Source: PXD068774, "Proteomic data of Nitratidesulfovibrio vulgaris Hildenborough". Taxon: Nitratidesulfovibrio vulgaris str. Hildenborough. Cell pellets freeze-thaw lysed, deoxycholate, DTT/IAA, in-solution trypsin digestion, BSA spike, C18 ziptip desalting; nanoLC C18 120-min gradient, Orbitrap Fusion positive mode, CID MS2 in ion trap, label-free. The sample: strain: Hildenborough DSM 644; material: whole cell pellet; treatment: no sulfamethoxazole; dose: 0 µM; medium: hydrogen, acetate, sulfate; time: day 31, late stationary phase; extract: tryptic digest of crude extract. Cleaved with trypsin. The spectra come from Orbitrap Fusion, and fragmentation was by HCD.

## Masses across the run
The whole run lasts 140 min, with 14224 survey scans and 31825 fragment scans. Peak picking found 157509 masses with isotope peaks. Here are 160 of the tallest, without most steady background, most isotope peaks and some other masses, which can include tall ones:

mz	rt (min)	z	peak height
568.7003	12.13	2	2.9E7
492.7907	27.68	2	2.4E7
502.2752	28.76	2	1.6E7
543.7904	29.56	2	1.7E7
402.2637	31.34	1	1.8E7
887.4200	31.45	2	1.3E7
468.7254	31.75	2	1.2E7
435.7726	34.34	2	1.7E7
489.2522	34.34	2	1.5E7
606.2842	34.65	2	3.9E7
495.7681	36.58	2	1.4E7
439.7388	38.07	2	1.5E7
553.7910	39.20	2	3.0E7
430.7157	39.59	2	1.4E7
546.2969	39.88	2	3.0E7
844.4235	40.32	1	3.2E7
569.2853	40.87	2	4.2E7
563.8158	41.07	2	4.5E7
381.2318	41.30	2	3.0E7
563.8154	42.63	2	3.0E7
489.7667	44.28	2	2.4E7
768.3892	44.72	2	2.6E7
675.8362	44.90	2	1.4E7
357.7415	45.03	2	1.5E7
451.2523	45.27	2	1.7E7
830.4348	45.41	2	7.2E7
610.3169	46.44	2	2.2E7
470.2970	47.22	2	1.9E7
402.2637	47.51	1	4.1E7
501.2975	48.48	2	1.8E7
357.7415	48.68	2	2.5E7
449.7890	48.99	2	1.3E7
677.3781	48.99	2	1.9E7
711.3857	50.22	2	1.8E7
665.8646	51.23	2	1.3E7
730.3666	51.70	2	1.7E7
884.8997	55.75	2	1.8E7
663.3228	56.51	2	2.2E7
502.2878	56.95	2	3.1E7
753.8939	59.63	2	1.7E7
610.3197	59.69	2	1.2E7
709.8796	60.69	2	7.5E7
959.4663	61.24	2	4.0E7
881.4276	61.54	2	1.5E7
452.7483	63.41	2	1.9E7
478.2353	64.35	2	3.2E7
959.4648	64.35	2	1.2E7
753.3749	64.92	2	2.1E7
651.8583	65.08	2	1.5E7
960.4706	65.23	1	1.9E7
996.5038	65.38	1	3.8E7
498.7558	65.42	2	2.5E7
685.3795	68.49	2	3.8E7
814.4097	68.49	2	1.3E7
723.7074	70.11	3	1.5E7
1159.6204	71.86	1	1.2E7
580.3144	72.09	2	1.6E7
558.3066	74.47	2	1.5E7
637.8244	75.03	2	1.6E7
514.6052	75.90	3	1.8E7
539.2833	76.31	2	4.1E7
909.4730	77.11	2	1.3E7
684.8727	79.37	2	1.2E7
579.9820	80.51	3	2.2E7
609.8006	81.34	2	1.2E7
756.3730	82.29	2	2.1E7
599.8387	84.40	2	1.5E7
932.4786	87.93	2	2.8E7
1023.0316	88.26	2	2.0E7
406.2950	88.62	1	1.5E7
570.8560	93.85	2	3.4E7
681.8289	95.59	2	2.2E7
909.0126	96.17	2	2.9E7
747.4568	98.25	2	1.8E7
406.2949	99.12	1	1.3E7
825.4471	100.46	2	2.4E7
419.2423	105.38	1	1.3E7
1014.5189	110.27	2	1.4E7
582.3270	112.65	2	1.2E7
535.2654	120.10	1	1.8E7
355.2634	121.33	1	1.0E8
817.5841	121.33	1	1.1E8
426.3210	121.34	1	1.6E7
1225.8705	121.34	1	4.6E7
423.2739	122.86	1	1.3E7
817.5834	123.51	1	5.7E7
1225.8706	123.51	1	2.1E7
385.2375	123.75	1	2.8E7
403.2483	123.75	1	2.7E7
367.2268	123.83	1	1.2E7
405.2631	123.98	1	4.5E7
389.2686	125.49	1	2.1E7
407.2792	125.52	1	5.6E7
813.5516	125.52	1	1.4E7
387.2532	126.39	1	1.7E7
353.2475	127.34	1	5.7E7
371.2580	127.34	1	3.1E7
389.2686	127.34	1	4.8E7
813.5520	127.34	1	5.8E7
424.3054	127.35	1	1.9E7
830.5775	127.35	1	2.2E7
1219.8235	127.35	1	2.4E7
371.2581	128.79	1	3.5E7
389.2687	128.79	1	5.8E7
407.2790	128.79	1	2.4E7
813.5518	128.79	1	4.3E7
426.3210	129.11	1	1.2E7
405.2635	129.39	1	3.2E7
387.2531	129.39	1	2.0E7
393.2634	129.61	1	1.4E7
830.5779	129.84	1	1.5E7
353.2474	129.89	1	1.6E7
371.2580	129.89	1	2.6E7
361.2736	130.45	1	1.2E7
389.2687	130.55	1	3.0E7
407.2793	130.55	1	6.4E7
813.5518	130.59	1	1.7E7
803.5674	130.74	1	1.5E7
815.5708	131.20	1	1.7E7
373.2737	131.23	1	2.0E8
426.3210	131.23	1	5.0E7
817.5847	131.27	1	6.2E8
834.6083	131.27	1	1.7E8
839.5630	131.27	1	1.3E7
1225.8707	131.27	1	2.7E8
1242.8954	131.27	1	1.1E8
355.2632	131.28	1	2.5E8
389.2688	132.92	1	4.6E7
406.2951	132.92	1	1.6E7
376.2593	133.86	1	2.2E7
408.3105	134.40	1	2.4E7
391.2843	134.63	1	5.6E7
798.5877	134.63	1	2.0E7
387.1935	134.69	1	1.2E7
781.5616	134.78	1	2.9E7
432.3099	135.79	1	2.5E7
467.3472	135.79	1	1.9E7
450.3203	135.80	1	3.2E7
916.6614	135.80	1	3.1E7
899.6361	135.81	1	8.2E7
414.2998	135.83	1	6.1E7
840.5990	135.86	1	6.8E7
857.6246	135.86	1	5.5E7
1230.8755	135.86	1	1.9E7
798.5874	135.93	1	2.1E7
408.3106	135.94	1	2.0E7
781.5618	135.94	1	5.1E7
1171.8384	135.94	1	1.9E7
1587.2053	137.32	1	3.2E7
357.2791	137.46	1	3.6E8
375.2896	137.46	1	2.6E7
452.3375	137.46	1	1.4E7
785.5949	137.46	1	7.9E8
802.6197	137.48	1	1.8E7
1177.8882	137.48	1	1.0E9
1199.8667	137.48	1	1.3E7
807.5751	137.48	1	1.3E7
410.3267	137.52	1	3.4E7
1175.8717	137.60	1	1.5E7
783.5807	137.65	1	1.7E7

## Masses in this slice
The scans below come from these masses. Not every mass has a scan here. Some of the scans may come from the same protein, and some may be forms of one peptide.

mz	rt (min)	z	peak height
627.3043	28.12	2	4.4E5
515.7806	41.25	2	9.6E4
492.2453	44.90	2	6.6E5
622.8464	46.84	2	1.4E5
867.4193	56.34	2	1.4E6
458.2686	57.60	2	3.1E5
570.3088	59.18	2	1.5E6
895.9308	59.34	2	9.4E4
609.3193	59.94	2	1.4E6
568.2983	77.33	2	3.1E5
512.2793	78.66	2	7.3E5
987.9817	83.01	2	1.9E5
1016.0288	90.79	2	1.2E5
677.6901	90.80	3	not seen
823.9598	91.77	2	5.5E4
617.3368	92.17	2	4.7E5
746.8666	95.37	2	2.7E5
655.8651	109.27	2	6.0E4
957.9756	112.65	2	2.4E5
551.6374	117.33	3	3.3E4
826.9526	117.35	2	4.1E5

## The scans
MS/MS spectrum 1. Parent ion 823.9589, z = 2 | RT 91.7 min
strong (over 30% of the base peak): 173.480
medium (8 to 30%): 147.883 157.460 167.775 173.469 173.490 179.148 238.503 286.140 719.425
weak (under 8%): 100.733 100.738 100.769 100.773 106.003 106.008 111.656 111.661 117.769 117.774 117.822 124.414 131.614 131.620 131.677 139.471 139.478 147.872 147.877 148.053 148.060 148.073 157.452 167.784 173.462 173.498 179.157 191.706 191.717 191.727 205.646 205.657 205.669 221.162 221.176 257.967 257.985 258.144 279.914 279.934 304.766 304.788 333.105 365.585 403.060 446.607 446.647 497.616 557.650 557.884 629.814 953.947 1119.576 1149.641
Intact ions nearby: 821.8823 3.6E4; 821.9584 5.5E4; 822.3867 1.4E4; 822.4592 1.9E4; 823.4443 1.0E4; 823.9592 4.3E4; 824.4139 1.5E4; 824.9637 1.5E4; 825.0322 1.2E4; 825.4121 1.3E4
Fragment ions:
y7: 719.43
y11: 1149.64
b3: 286.14
a3: 258.14
Call: DGLVIDTTIPHLGPAK
Probability: 60%
Protein: ATP-dependent 6-phosphofructokinase (pfkA, Q72AD6), if the peptide is right

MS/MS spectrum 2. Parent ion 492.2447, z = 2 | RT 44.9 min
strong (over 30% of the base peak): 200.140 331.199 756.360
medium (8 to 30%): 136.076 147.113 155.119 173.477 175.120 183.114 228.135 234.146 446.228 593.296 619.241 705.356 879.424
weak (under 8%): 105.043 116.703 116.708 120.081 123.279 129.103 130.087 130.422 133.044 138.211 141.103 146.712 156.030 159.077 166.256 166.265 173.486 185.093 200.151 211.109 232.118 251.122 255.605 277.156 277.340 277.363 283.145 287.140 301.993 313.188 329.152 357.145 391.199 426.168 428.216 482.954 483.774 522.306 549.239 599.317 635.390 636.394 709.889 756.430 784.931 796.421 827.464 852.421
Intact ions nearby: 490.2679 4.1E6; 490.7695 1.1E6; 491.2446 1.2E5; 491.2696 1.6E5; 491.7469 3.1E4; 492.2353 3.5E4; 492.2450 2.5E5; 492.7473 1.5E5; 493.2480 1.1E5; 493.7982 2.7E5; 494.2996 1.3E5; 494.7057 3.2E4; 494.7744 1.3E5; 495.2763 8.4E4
Fragment ions:
y1: 147.11
y2: 234.15
y3: 331.20
y4: 446.23
y5: 593.30
y6: 756.36
b2: 228.14
b3: 391.20
y1-H2O: 129.10
y1-NH3: 130.09
y3-H2O: 313.19
y4-H2O: 428.22
y7-NH3: 852.42
b2-NH3: 211.11
a2: 200.14
int. PS: 185.09
int. LY: 277.16
int. YFD: 426.17
F immonium: 120.08
Y immonium: 136.08
Call: NLYFDPSK
Probability: 99%
Protein: ATP-dependent 6-phosphofructokinase (pfkA, Q72AD6)

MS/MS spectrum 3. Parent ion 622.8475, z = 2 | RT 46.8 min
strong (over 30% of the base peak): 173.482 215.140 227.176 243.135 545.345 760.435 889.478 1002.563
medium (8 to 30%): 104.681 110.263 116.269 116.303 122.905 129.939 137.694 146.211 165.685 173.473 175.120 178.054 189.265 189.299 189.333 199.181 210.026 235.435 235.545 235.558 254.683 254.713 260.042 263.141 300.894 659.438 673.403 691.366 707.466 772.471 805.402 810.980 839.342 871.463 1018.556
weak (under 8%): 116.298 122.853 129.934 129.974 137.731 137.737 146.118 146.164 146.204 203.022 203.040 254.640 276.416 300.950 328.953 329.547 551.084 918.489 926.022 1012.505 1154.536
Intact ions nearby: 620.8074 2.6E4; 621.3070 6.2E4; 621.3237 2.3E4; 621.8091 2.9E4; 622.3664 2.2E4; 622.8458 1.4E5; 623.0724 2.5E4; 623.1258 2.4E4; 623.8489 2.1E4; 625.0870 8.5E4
Fragment ions:
y1: 175.12
y5: 545.35
y6: 673.40
y7: 760.44
y8: 889.48
y9: 1002.56
b2: 243.14
y8-H2O: 871.46
a2: 215.14
Call: ELIESQGSIIR
Probability: 99%
Protein: Zinc resistance-associated protein (DVU_0036, Q72G25)

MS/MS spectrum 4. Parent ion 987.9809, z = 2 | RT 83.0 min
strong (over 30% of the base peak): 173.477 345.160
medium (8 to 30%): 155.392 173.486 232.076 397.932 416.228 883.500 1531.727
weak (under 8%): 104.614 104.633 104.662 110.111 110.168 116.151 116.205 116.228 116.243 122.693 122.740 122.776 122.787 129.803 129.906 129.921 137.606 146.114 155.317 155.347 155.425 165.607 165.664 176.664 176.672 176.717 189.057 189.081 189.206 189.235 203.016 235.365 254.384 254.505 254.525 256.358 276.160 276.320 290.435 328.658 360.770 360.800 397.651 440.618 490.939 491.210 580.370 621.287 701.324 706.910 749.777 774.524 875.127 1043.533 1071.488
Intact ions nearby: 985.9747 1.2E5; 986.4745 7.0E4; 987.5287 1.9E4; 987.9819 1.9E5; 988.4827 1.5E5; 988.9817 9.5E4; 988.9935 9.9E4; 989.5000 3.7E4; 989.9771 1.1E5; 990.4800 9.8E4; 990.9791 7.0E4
Fragment ions:
y8: 883.50
y9: 1043.53
y14: 1531.73
b2: 232.08
b3: 345.16
Call: C[+57.0215]AIVTC[+57.0215]GGLC[+57.0215]PGINDVIR
Probability: 90%
Protein: ATP-dependent 6-phosphofructokinase (pfkA, Q72AD6)

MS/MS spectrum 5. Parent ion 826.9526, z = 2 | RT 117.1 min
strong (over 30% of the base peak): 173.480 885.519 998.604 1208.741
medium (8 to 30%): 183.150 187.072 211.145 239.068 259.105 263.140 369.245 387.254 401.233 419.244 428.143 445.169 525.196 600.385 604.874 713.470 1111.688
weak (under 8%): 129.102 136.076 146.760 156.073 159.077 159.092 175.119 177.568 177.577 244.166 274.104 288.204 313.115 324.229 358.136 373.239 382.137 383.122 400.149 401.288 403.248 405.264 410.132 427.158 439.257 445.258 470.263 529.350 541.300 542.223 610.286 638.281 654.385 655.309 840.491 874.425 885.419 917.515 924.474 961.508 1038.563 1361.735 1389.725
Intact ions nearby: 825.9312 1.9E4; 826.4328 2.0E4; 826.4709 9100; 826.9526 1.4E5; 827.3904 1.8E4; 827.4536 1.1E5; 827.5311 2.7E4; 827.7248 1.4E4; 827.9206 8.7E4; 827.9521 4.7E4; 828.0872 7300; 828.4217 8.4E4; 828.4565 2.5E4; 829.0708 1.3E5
Fragment ions:
y1: 175.12
y2: 288.20
y3: 401.29
y4: 529.35
y5: 600.39
y6: 713.47
y8: 885.52
y9: 998.60
y10: 1111.69
y11: 1208.74
y11^2: 604.87
b2: 187.07
b3: 274.10
b5: 445.17
b6: 542.22
b7: 655.31
b4-H2O: 313.12
b5-H2O: 427.16
b5-NH3: 428.14
b6-NH3: 525.20
b7-NH3: 638.28
a2: 159.08
int. PI-CO: 183.15
int. PI: 211.15
int. SGN: 259.11
int. PIL: 324.23
Call: DASGNPILGDIAQLLR
Probability: 99%
Protein: ATP-dependent 6-phosphofructokinase (pfkA, Q72AD6)

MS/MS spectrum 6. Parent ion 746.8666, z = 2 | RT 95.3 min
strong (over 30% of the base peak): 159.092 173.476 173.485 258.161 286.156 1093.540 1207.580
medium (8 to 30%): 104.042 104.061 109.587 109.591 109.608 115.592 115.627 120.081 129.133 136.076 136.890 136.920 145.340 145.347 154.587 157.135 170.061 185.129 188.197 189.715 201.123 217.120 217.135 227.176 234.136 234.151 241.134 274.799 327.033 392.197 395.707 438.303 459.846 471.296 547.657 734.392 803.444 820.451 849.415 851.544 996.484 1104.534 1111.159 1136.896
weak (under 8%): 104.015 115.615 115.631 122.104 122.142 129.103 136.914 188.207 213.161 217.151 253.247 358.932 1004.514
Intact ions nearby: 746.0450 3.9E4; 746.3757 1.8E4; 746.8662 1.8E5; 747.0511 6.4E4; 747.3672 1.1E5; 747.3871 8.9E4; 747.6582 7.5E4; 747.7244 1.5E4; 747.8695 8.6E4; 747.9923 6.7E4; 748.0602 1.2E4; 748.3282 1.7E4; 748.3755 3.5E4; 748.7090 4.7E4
Fragment ions:
y4: 392.20
y7: 734.39
y8: 849.42
y9: 996.48
y10: 1093.54
y11: 1207.58
b2: 286.16
y1-H2O: 129.10
a2: 258.16
F immonium: 120.08
W immonium: 159.09
Call: WVNPFDTLQGMGK
Probability: 99%
Protein: Sulfotransferase family protein (DVUA0074, Q72WL5)

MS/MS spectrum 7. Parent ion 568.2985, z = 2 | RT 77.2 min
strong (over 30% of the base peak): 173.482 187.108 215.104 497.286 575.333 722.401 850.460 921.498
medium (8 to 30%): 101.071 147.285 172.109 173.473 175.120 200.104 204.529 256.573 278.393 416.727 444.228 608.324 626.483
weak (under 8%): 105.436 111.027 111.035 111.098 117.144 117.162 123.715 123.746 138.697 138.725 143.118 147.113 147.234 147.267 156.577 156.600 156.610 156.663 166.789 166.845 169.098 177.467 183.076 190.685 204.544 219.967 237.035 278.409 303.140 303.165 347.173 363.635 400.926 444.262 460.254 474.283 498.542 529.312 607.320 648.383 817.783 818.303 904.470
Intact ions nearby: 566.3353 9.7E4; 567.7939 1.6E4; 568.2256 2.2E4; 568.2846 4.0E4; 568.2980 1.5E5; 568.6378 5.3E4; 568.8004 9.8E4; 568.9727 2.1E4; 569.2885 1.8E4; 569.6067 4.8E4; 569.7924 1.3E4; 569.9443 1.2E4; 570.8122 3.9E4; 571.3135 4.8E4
Fragment ions:
y1: 175.12
y3: 474.28
y4: 575.33
y5: 722.40
y6: 850.46
y7: 921.50
b2: 215.10
y6-H2O^2: 416.73
y7-NH3: 904.47
a2: 187.11
int. AQ-CO: 172.11
int. AQ: 200.10
int. AQF: 347.17
Q immonium: 101.07
Call: DVAQFTWLR
Probability: 99%
Protein: GTP pyrophosphokinase (relA, Q72AB4)

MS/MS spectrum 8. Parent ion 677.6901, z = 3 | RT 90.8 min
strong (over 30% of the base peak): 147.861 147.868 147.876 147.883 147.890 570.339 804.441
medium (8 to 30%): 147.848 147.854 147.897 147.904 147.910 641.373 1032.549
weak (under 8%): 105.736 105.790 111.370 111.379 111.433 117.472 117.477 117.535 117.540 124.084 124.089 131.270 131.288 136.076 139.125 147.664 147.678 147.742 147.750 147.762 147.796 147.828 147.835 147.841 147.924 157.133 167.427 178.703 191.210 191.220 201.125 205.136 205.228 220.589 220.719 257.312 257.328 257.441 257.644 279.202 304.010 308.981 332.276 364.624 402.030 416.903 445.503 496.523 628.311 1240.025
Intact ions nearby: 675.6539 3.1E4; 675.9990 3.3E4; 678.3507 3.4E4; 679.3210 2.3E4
Fragment ions:
y5: 570.34
y6: 641.37
y7: 804.44
y9: 1032.55
Y immonium: 136.08
Call: QQSIAQETLDIYAPLANR
Probability: 60%
Protein: GTP pyrophosphokinase (relA, Q72AB4), if the peptide is right

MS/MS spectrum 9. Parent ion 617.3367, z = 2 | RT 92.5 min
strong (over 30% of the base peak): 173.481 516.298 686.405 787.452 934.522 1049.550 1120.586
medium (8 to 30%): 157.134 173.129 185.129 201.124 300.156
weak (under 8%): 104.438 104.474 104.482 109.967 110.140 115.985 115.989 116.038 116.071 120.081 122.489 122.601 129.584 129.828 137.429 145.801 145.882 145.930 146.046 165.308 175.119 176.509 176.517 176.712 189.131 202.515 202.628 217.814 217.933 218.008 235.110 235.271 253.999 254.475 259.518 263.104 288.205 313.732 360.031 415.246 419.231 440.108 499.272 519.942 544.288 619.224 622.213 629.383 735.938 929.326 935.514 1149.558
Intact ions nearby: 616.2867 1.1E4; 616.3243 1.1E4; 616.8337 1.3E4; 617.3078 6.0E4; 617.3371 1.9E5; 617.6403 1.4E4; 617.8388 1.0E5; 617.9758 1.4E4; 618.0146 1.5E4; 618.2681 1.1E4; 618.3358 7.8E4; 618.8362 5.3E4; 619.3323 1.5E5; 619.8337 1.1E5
Fragment ions:
y1: 175.12
y2: 288.21
y4: 516.30
y5: 629.38
y6: 686.41
y7: 787.45
y8: 934.52
y9: 1049.55
y10: 1120.59
b2: 185.13
b3: 300.16
y4-NH3: 499.27
a2: 157.13
int. DF-CO: 235.11
int. DF: 263.10
int. FTGL: 419.23
F immonium: 120.08
Call: IADFTGLPMLR
Probability: 99%
Protein: Sulfotransferase family protein (DVUA0074, Q72WL5)

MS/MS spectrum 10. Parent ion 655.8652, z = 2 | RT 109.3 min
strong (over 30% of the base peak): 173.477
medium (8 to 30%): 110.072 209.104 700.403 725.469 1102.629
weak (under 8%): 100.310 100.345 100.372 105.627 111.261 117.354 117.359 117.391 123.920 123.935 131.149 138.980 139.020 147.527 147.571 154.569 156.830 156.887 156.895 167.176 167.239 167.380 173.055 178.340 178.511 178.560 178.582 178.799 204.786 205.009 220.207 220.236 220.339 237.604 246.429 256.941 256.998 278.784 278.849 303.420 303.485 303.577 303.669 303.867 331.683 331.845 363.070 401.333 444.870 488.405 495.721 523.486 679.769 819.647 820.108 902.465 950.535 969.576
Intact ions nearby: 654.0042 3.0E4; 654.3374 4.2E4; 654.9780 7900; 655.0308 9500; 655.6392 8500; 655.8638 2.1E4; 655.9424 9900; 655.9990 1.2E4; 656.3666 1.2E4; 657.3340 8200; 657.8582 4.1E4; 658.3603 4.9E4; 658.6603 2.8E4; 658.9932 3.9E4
Fragment ions:
y7: 725.47
y10: 1102.63
b2: 209.10
H immonium: 110.07
Call: HAYDVPAVLGIR
Probability: 60%
Protein: ATP-dependent 6-phosphofructokinase (pfkA, Q72AD6), if the peptide is right

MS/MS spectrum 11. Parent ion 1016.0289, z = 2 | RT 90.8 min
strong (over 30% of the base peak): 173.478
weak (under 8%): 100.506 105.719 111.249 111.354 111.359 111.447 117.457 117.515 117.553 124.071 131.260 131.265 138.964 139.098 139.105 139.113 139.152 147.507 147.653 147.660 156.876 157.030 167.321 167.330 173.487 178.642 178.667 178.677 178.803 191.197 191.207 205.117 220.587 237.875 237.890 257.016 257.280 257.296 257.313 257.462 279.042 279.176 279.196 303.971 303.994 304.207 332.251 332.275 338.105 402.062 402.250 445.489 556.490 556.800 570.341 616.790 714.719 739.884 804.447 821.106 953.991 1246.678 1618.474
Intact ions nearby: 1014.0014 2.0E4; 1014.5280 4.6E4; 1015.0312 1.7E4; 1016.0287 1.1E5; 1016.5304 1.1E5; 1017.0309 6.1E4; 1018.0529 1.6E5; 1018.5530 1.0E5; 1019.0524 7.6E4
Fragment ions:
y5: 570.34
y7: 804.45
y11: 1246.68
Call: QQSIAQETLDIYAPLANR
Probability: 60%
Protein: GTP pyrophosphokinase (relA, Q72AB4), if the peptide is right

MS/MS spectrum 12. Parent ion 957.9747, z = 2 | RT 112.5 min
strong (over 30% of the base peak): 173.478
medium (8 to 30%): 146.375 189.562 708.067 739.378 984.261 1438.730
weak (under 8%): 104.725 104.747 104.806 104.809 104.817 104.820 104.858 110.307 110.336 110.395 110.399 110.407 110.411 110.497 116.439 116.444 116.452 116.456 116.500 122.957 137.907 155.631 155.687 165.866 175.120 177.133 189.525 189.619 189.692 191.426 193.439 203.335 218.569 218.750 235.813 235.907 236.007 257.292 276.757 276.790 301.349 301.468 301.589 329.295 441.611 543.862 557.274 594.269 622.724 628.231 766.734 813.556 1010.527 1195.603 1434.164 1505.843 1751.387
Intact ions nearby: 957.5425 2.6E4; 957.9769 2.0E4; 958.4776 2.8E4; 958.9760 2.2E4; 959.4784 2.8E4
Fragment ions:
y1: 175.12
y7: 739.38
y11: 1195.60
y14: 1438.73
Call: EFSLGSVDDLLSSVGYAR
Probability: 60%
Protein: GTP pyrophosphokinase (relA, Q72AB4), if the peptide is right

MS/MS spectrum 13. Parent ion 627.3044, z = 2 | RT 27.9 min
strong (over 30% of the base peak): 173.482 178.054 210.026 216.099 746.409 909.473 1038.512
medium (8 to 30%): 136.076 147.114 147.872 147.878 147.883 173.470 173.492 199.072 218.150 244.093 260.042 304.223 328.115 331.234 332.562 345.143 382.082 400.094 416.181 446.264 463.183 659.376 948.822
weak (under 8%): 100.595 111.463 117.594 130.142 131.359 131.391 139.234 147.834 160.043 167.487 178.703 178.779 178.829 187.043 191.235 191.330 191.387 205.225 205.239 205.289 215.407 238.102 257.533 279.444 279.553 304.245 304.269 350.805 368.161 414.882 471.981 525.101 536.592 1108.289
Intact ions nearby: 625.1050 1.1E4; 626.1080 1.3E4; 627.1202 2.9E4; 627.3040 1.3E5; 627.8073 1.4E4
Fragment ions:
y1: 147.11
y2: 218.15
y3: 331.23
y4: 446.26
y6: 659.38
y7: 746.41
y8: 909.47
y9: 1038.51
b2: 216.10
b3: 345.14
b2-NH3: 199.07
b3-NH3: 328.12
int. NE: 244.09
int. SNVD: 416.18
Y immonium: 136.08
Call: TNEYSNVDIAK
Probability: 99%
Protein: Sulfotransferase family protein (DVUA0074, Q72WL5)

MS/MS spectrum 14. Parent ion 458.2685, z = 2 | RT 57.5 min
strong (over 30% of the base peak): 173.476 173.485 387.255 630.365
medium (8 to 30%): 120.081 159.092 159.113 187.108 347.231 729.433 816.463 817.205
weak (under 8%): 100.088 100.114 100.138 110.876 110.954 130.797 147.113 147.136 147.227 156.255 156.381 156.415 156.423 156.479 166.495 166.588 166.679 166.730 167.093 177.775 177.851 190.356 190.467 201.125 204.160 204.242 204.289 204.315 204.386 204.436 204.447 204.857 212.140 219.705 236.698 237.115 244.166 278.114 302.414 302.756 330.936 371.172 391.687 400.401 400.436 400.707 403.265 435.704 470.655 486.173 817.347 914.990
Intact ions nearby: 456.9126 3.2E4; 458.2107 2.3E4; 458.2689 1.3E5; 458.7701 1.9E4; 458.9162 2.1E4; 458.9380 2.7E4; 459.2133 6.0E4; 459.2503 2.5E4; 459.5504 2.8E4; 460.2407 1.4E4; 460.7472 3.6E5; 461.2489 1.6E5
Fragment ions:
y1: 147.11
y3: 347.23
y5: 630.37
y6: 729.43
y7: 816.46
b2: 187.11
a2: 159.11
int. PWS: 371.17
W immonium: 159.09
Call: VSVPWSIK
Probability: 98%
Protein: Sulfotransferase family protein (DVUA0074, Q72WL5)

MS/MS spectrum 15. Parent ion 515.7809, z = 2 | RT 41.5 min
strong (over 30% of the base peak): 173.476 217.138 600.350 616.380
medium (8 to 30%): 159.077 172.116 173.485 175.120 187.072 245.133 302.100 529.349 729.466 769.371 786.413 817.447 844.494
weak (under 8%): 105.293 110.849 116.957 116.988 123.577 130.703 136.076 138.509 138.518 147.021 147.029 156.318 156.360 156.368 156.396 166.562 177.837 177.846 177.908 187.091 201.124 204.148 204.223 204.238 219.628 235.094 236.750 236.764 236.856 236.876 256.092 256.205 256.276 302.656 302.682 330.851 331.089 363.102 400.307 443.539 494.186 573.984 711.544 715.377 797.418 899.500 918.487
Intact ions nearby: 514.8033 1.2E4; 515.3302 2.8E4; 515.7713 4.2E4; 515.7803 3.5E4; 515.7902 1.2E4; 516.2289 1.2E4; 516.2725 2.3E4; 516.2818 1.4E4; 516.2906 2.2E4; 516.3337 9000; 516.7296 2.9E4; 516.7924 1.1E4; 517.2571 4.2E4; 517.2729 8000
Fragment ions:
y1: 175.12
y4: 529.35
y5: 616.38
y6: 729.47
y7: 844.49
b2: 187.07
b3: 302.10
a2: 159.08
Call: DADISLIQR
Probability: 99%
Protein: GTP pyrophosphokinase (relA, Q72AB4)
Looks chimeric with: MLADPQLSR, charge 2, m/z 515.77; its peaks: b2 245.13, y5 600.35, y6 715.38, y7 786.41, y8 899.50

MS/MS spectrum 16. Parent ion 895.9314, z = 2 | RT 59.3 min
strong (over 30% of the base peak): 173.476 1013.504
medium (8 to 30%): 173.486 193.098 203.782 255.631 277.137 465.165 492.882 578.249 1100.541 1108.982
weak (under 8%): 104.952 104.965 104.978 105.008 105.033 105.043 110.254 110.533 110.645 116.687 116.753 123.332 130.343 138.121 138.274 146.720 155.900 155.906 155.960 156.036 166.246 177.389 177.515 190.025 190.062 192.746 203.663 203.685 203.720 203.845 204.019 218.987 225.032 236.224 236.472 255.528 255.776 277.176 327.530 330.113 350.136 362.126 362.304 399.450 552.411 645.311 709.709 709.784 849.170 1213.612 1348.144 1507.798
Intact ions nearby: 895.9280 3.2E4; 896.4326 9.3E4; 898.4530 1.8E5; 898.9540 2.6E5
Fragment ions:
y9: 1013.50
y10: 1100.54
y11: 1213.61
b2: 350.14
b3: 465.17
b4: 578.25
a1: 193.10
Call: [+57.0215]-YEDLLSPAAQENIDR
Probability: 35%
Protein: Sulfotransferase family protein (DVUA0074, Q72WL5), if the peptide is right

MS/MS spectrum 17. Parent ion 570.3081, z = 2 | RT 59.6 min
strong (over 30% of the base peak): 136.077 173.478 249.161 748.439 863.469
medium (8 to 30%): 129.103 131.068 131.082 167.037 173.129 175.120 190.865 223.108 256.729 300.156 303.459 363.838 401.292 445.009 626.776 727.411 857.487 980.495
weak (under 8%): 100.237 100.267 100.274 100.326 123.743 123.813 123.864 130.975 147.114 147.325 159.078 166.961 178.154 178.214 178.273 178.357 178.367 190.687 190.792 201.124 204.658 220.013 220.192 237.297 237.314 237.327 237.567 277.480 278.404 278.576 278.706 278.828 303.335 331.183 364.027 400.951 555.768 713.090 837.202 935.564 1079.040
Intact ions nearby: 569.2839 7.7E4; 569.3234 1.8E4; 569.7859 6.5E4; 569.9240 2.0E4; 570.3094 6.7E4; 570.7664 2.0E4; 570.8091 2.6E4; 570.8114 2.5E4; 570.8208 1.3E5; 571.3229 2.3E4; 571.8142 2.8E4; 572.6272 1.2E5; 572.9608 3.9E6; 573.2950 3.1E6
Fragment ions:
y1: 175.12
y3: 401.29
y6: 748.44
y7: 863.47
a2: 249.16
Y immonium: 136.08
Call: YIDPSYIIR
Probability: 90%
Protein: ATP-dependent 6-phosphofructokinase (pfkA, Q72AD6)

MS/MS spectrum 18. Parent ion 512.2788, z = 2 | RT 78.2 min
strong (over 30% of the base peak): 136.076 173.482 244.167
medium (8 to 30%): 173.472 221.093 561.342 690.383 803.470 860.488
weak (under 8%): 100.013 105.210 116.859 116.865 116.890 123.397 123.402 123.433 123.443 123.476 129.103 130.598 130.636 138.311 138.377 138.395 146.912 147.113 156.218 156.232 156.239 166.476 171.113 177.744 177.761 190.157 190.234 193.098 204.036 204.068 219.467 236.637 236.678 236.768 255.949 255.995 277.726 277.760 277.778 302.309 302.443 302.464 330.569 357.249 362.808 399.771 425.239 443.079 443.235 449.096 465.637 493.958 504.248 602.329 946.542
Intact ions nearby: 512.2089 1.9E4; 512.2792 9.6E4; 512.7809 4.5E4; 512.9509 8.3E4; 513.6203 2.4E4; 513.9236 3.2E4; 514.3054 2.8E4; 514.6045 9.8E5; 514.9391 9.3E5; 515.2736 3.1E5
Fragment ions:
y1: 147.11
y2: 244.17
y3: 357.25
y5: 561.34
y6: 690.38
y7: 803.47
y8: 860.49
b2: 221.09
y1-H2O: 129.10
a2: 193.10
int. GL: 171.11
Y immonium: 136.08
Call: YGLEGFIPK
Probability: 99%
Protein: ATP-dependent 6-phosphofructokinase (pfkA, Q72AD6)

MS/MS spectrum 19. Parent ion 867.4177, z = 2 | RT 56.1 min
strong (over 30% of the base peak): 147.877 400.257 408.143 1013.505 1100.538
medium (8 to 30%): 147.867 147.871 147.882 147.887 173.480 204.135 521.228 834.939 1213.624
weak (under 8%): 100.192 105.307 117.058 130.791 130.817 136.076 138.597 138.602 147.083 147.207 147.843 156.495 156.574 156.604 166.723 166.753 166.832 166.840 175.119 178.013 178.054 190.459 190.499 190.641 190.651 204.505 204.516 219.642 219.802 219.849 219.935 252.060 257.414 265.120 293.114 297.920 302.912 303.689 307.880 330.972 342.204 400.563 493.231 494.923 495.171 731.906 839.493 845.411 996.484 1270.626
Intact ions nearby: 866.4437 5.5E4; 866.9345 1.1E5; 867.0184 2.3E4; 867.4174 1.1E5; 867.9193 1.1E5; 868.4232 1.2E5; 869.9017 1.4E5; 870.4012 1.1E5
Fragment ions:
y1: 175.12
y7: 845.41
y9: 1013.51
y10: 1100.54
y11: 1213.62
b2: 293.11
b3: 408.14
b4: 521.23
y9-NH3: 996.48
a2: 265.12
a4: 493.23
int. DLL: 342.20
Y immonium: 136.08
Call: YEDLLSPAAQENIDR
Probability: 99%
Protein: Sulfotransferase family protein (DVUA0074, Q72WL5)

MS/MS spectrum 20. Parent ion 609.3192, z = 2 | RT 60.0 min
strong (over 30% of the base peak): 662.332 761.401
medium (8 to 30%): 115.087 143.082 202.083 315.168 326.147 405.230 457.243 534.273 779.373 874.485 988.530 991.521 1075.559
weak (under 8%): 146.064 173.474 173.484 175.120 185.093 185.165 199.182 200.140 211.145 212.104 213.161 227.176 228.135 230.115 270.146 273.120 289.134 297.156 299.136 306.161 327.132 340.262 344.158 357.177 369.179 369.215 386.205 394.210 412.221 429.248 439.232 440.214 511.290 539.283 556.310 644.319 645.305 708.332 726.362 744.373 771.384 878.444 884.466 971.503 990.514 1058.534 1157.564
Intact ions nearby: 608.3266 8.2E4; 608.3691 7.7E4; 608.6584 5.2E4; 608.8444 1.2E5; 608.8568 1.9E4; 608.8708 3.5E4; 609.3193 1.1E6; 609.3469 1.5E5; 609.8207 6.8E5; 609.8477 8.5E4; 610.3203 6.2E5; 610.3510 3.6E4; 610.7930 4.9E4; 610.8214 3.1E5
Fragment ions:
y1: 175.12
y2: 306.16
y3: 405.23
y4: 534.27
y5: 662.33
y6: 761.40
y7: 874.49
y8: 988.53
y9: 1075.56
b2: 143.08
b3: 230.12
b4: 344.16
b5: 457.24
b6: 556.31
y2-NH3: 289.13
y5-H2O: 644.32
y5-NH3: 645.31
y6-NH3: 744.37
y8-NH3: 971.50
y9-NH3: 1058.53
b3-H2O: 212.10
b4-H2O: 326.15
b4-NH3: 327.13
b5-H2O: 439.23
b5-NH3: 440.21
b6-NH3: 539.28
a2: 115.09
a5: 429.25
int. IV-CO: 185.17
int. NI-CO: 200.14
int. SN: 202.08
int. IV: 213.16
int. NI: 228.14
int. ASN: 273.12
int. SNI-H2O: 297.16
int. SNI: 315.17
int. VQE: 357.18
int. ASNI: 386.21
Call: AASNIVQEVMR
Probability: 99%
Protein: ATP-dependent 6-phosphofructokinase (pfkA, Q72AD6)

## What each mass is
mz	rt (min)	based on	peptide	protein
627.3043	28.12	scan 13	TNEYSNVDIAK	Sulfotransferase family protein (Q72WL5)
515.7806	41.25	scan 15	DADISLIQR	relA
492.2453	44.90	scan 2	NLYFDPSK	pfkA
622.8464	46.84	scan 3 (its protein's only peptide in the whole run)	ELIESQGSIIR	Zinc resistance-associated protein (Q72G25) (rests on one peptide)
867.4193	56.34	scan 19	YEDLLSPAAQENIDR	Sulfotransferase family protein (Q72WL5)
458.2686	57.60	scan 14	VSVPWSIK	Sulfotransferase family protein (Q72WL5)
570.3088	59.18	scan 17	YIDPSYIIR	pfkA
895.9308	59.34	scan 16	[+57.0215]-YEDLLSPAAQENIDR (only a guess)	Sulfotransferase family protein (Q72WL5), if the peptide is right
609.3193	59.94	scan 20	AASNIVQEVMR	pfkA
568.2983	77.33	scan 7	DVAQFTWLR	relA
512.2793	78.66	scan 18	YGLEGFIPK	pfkA
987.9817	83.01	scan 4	C[+57.0215]AIVTC[+57.0215]GGLC[+57.0215]PGINDVIR	pfkA
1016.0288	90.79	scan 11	QQSIAQETLDIYAPLANR (uncertain)	relA, if the peptide is right
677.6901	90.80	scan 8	QQSIAQETLDIYAPLANR (uncertain)	relA, if the peptide is right
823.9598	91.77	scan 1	DGLVIDTTIPHLGPAK (uncertain)	pfkA, if the peptide is right
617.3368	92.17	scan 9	IADFTGLPMLR	Sulfotransferase family protein (Q72WL5)
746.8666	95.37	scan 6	WVNPFDTLQGMGK	Sulfotransferase family protein (Q72WL5)
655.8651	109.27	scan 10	HAYDVPAVLGIR (uncertain)	pfkA, if the peptide is right
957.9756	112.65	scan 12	EFSLGSVDDLLSSVGYAR (uncertain)	relA, if the peptide is right
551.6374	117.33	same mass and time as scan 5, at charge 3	DASGNPILGDIAQLLR	pfkA
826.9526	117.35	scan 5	DASGNPILGDIAQLLR	pfkA

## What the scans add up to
- Scans 2, 4, 5, 17, 18 and 20: 6 peptides of ATP-dependent 6-phosphofructokinase (pfkA, Q72AD6). These scans cover residues 69-76, 79-96, 116-124, 183-193, 321-336 and 354-362 of its 444 residues. Scans 1 and 10 may belong here too.
- Scans 6, 9, 13, 14 and 19: 5 peptides of Sulfotransferase family protein (DVUA0074, Q72WL5). These scans cover residues 35-45, 144-169, 171-183 and 191-198 of its 229 residues. Scan 16 may belong here too.
- Scans 7 and 15: 2 peptides of GTP pyrophosphokinase (relA, Q72AB4). These scans cover residues 17-25 and 351-359 of its 717 residues. Scans 8, 11 and 12 may belong here too.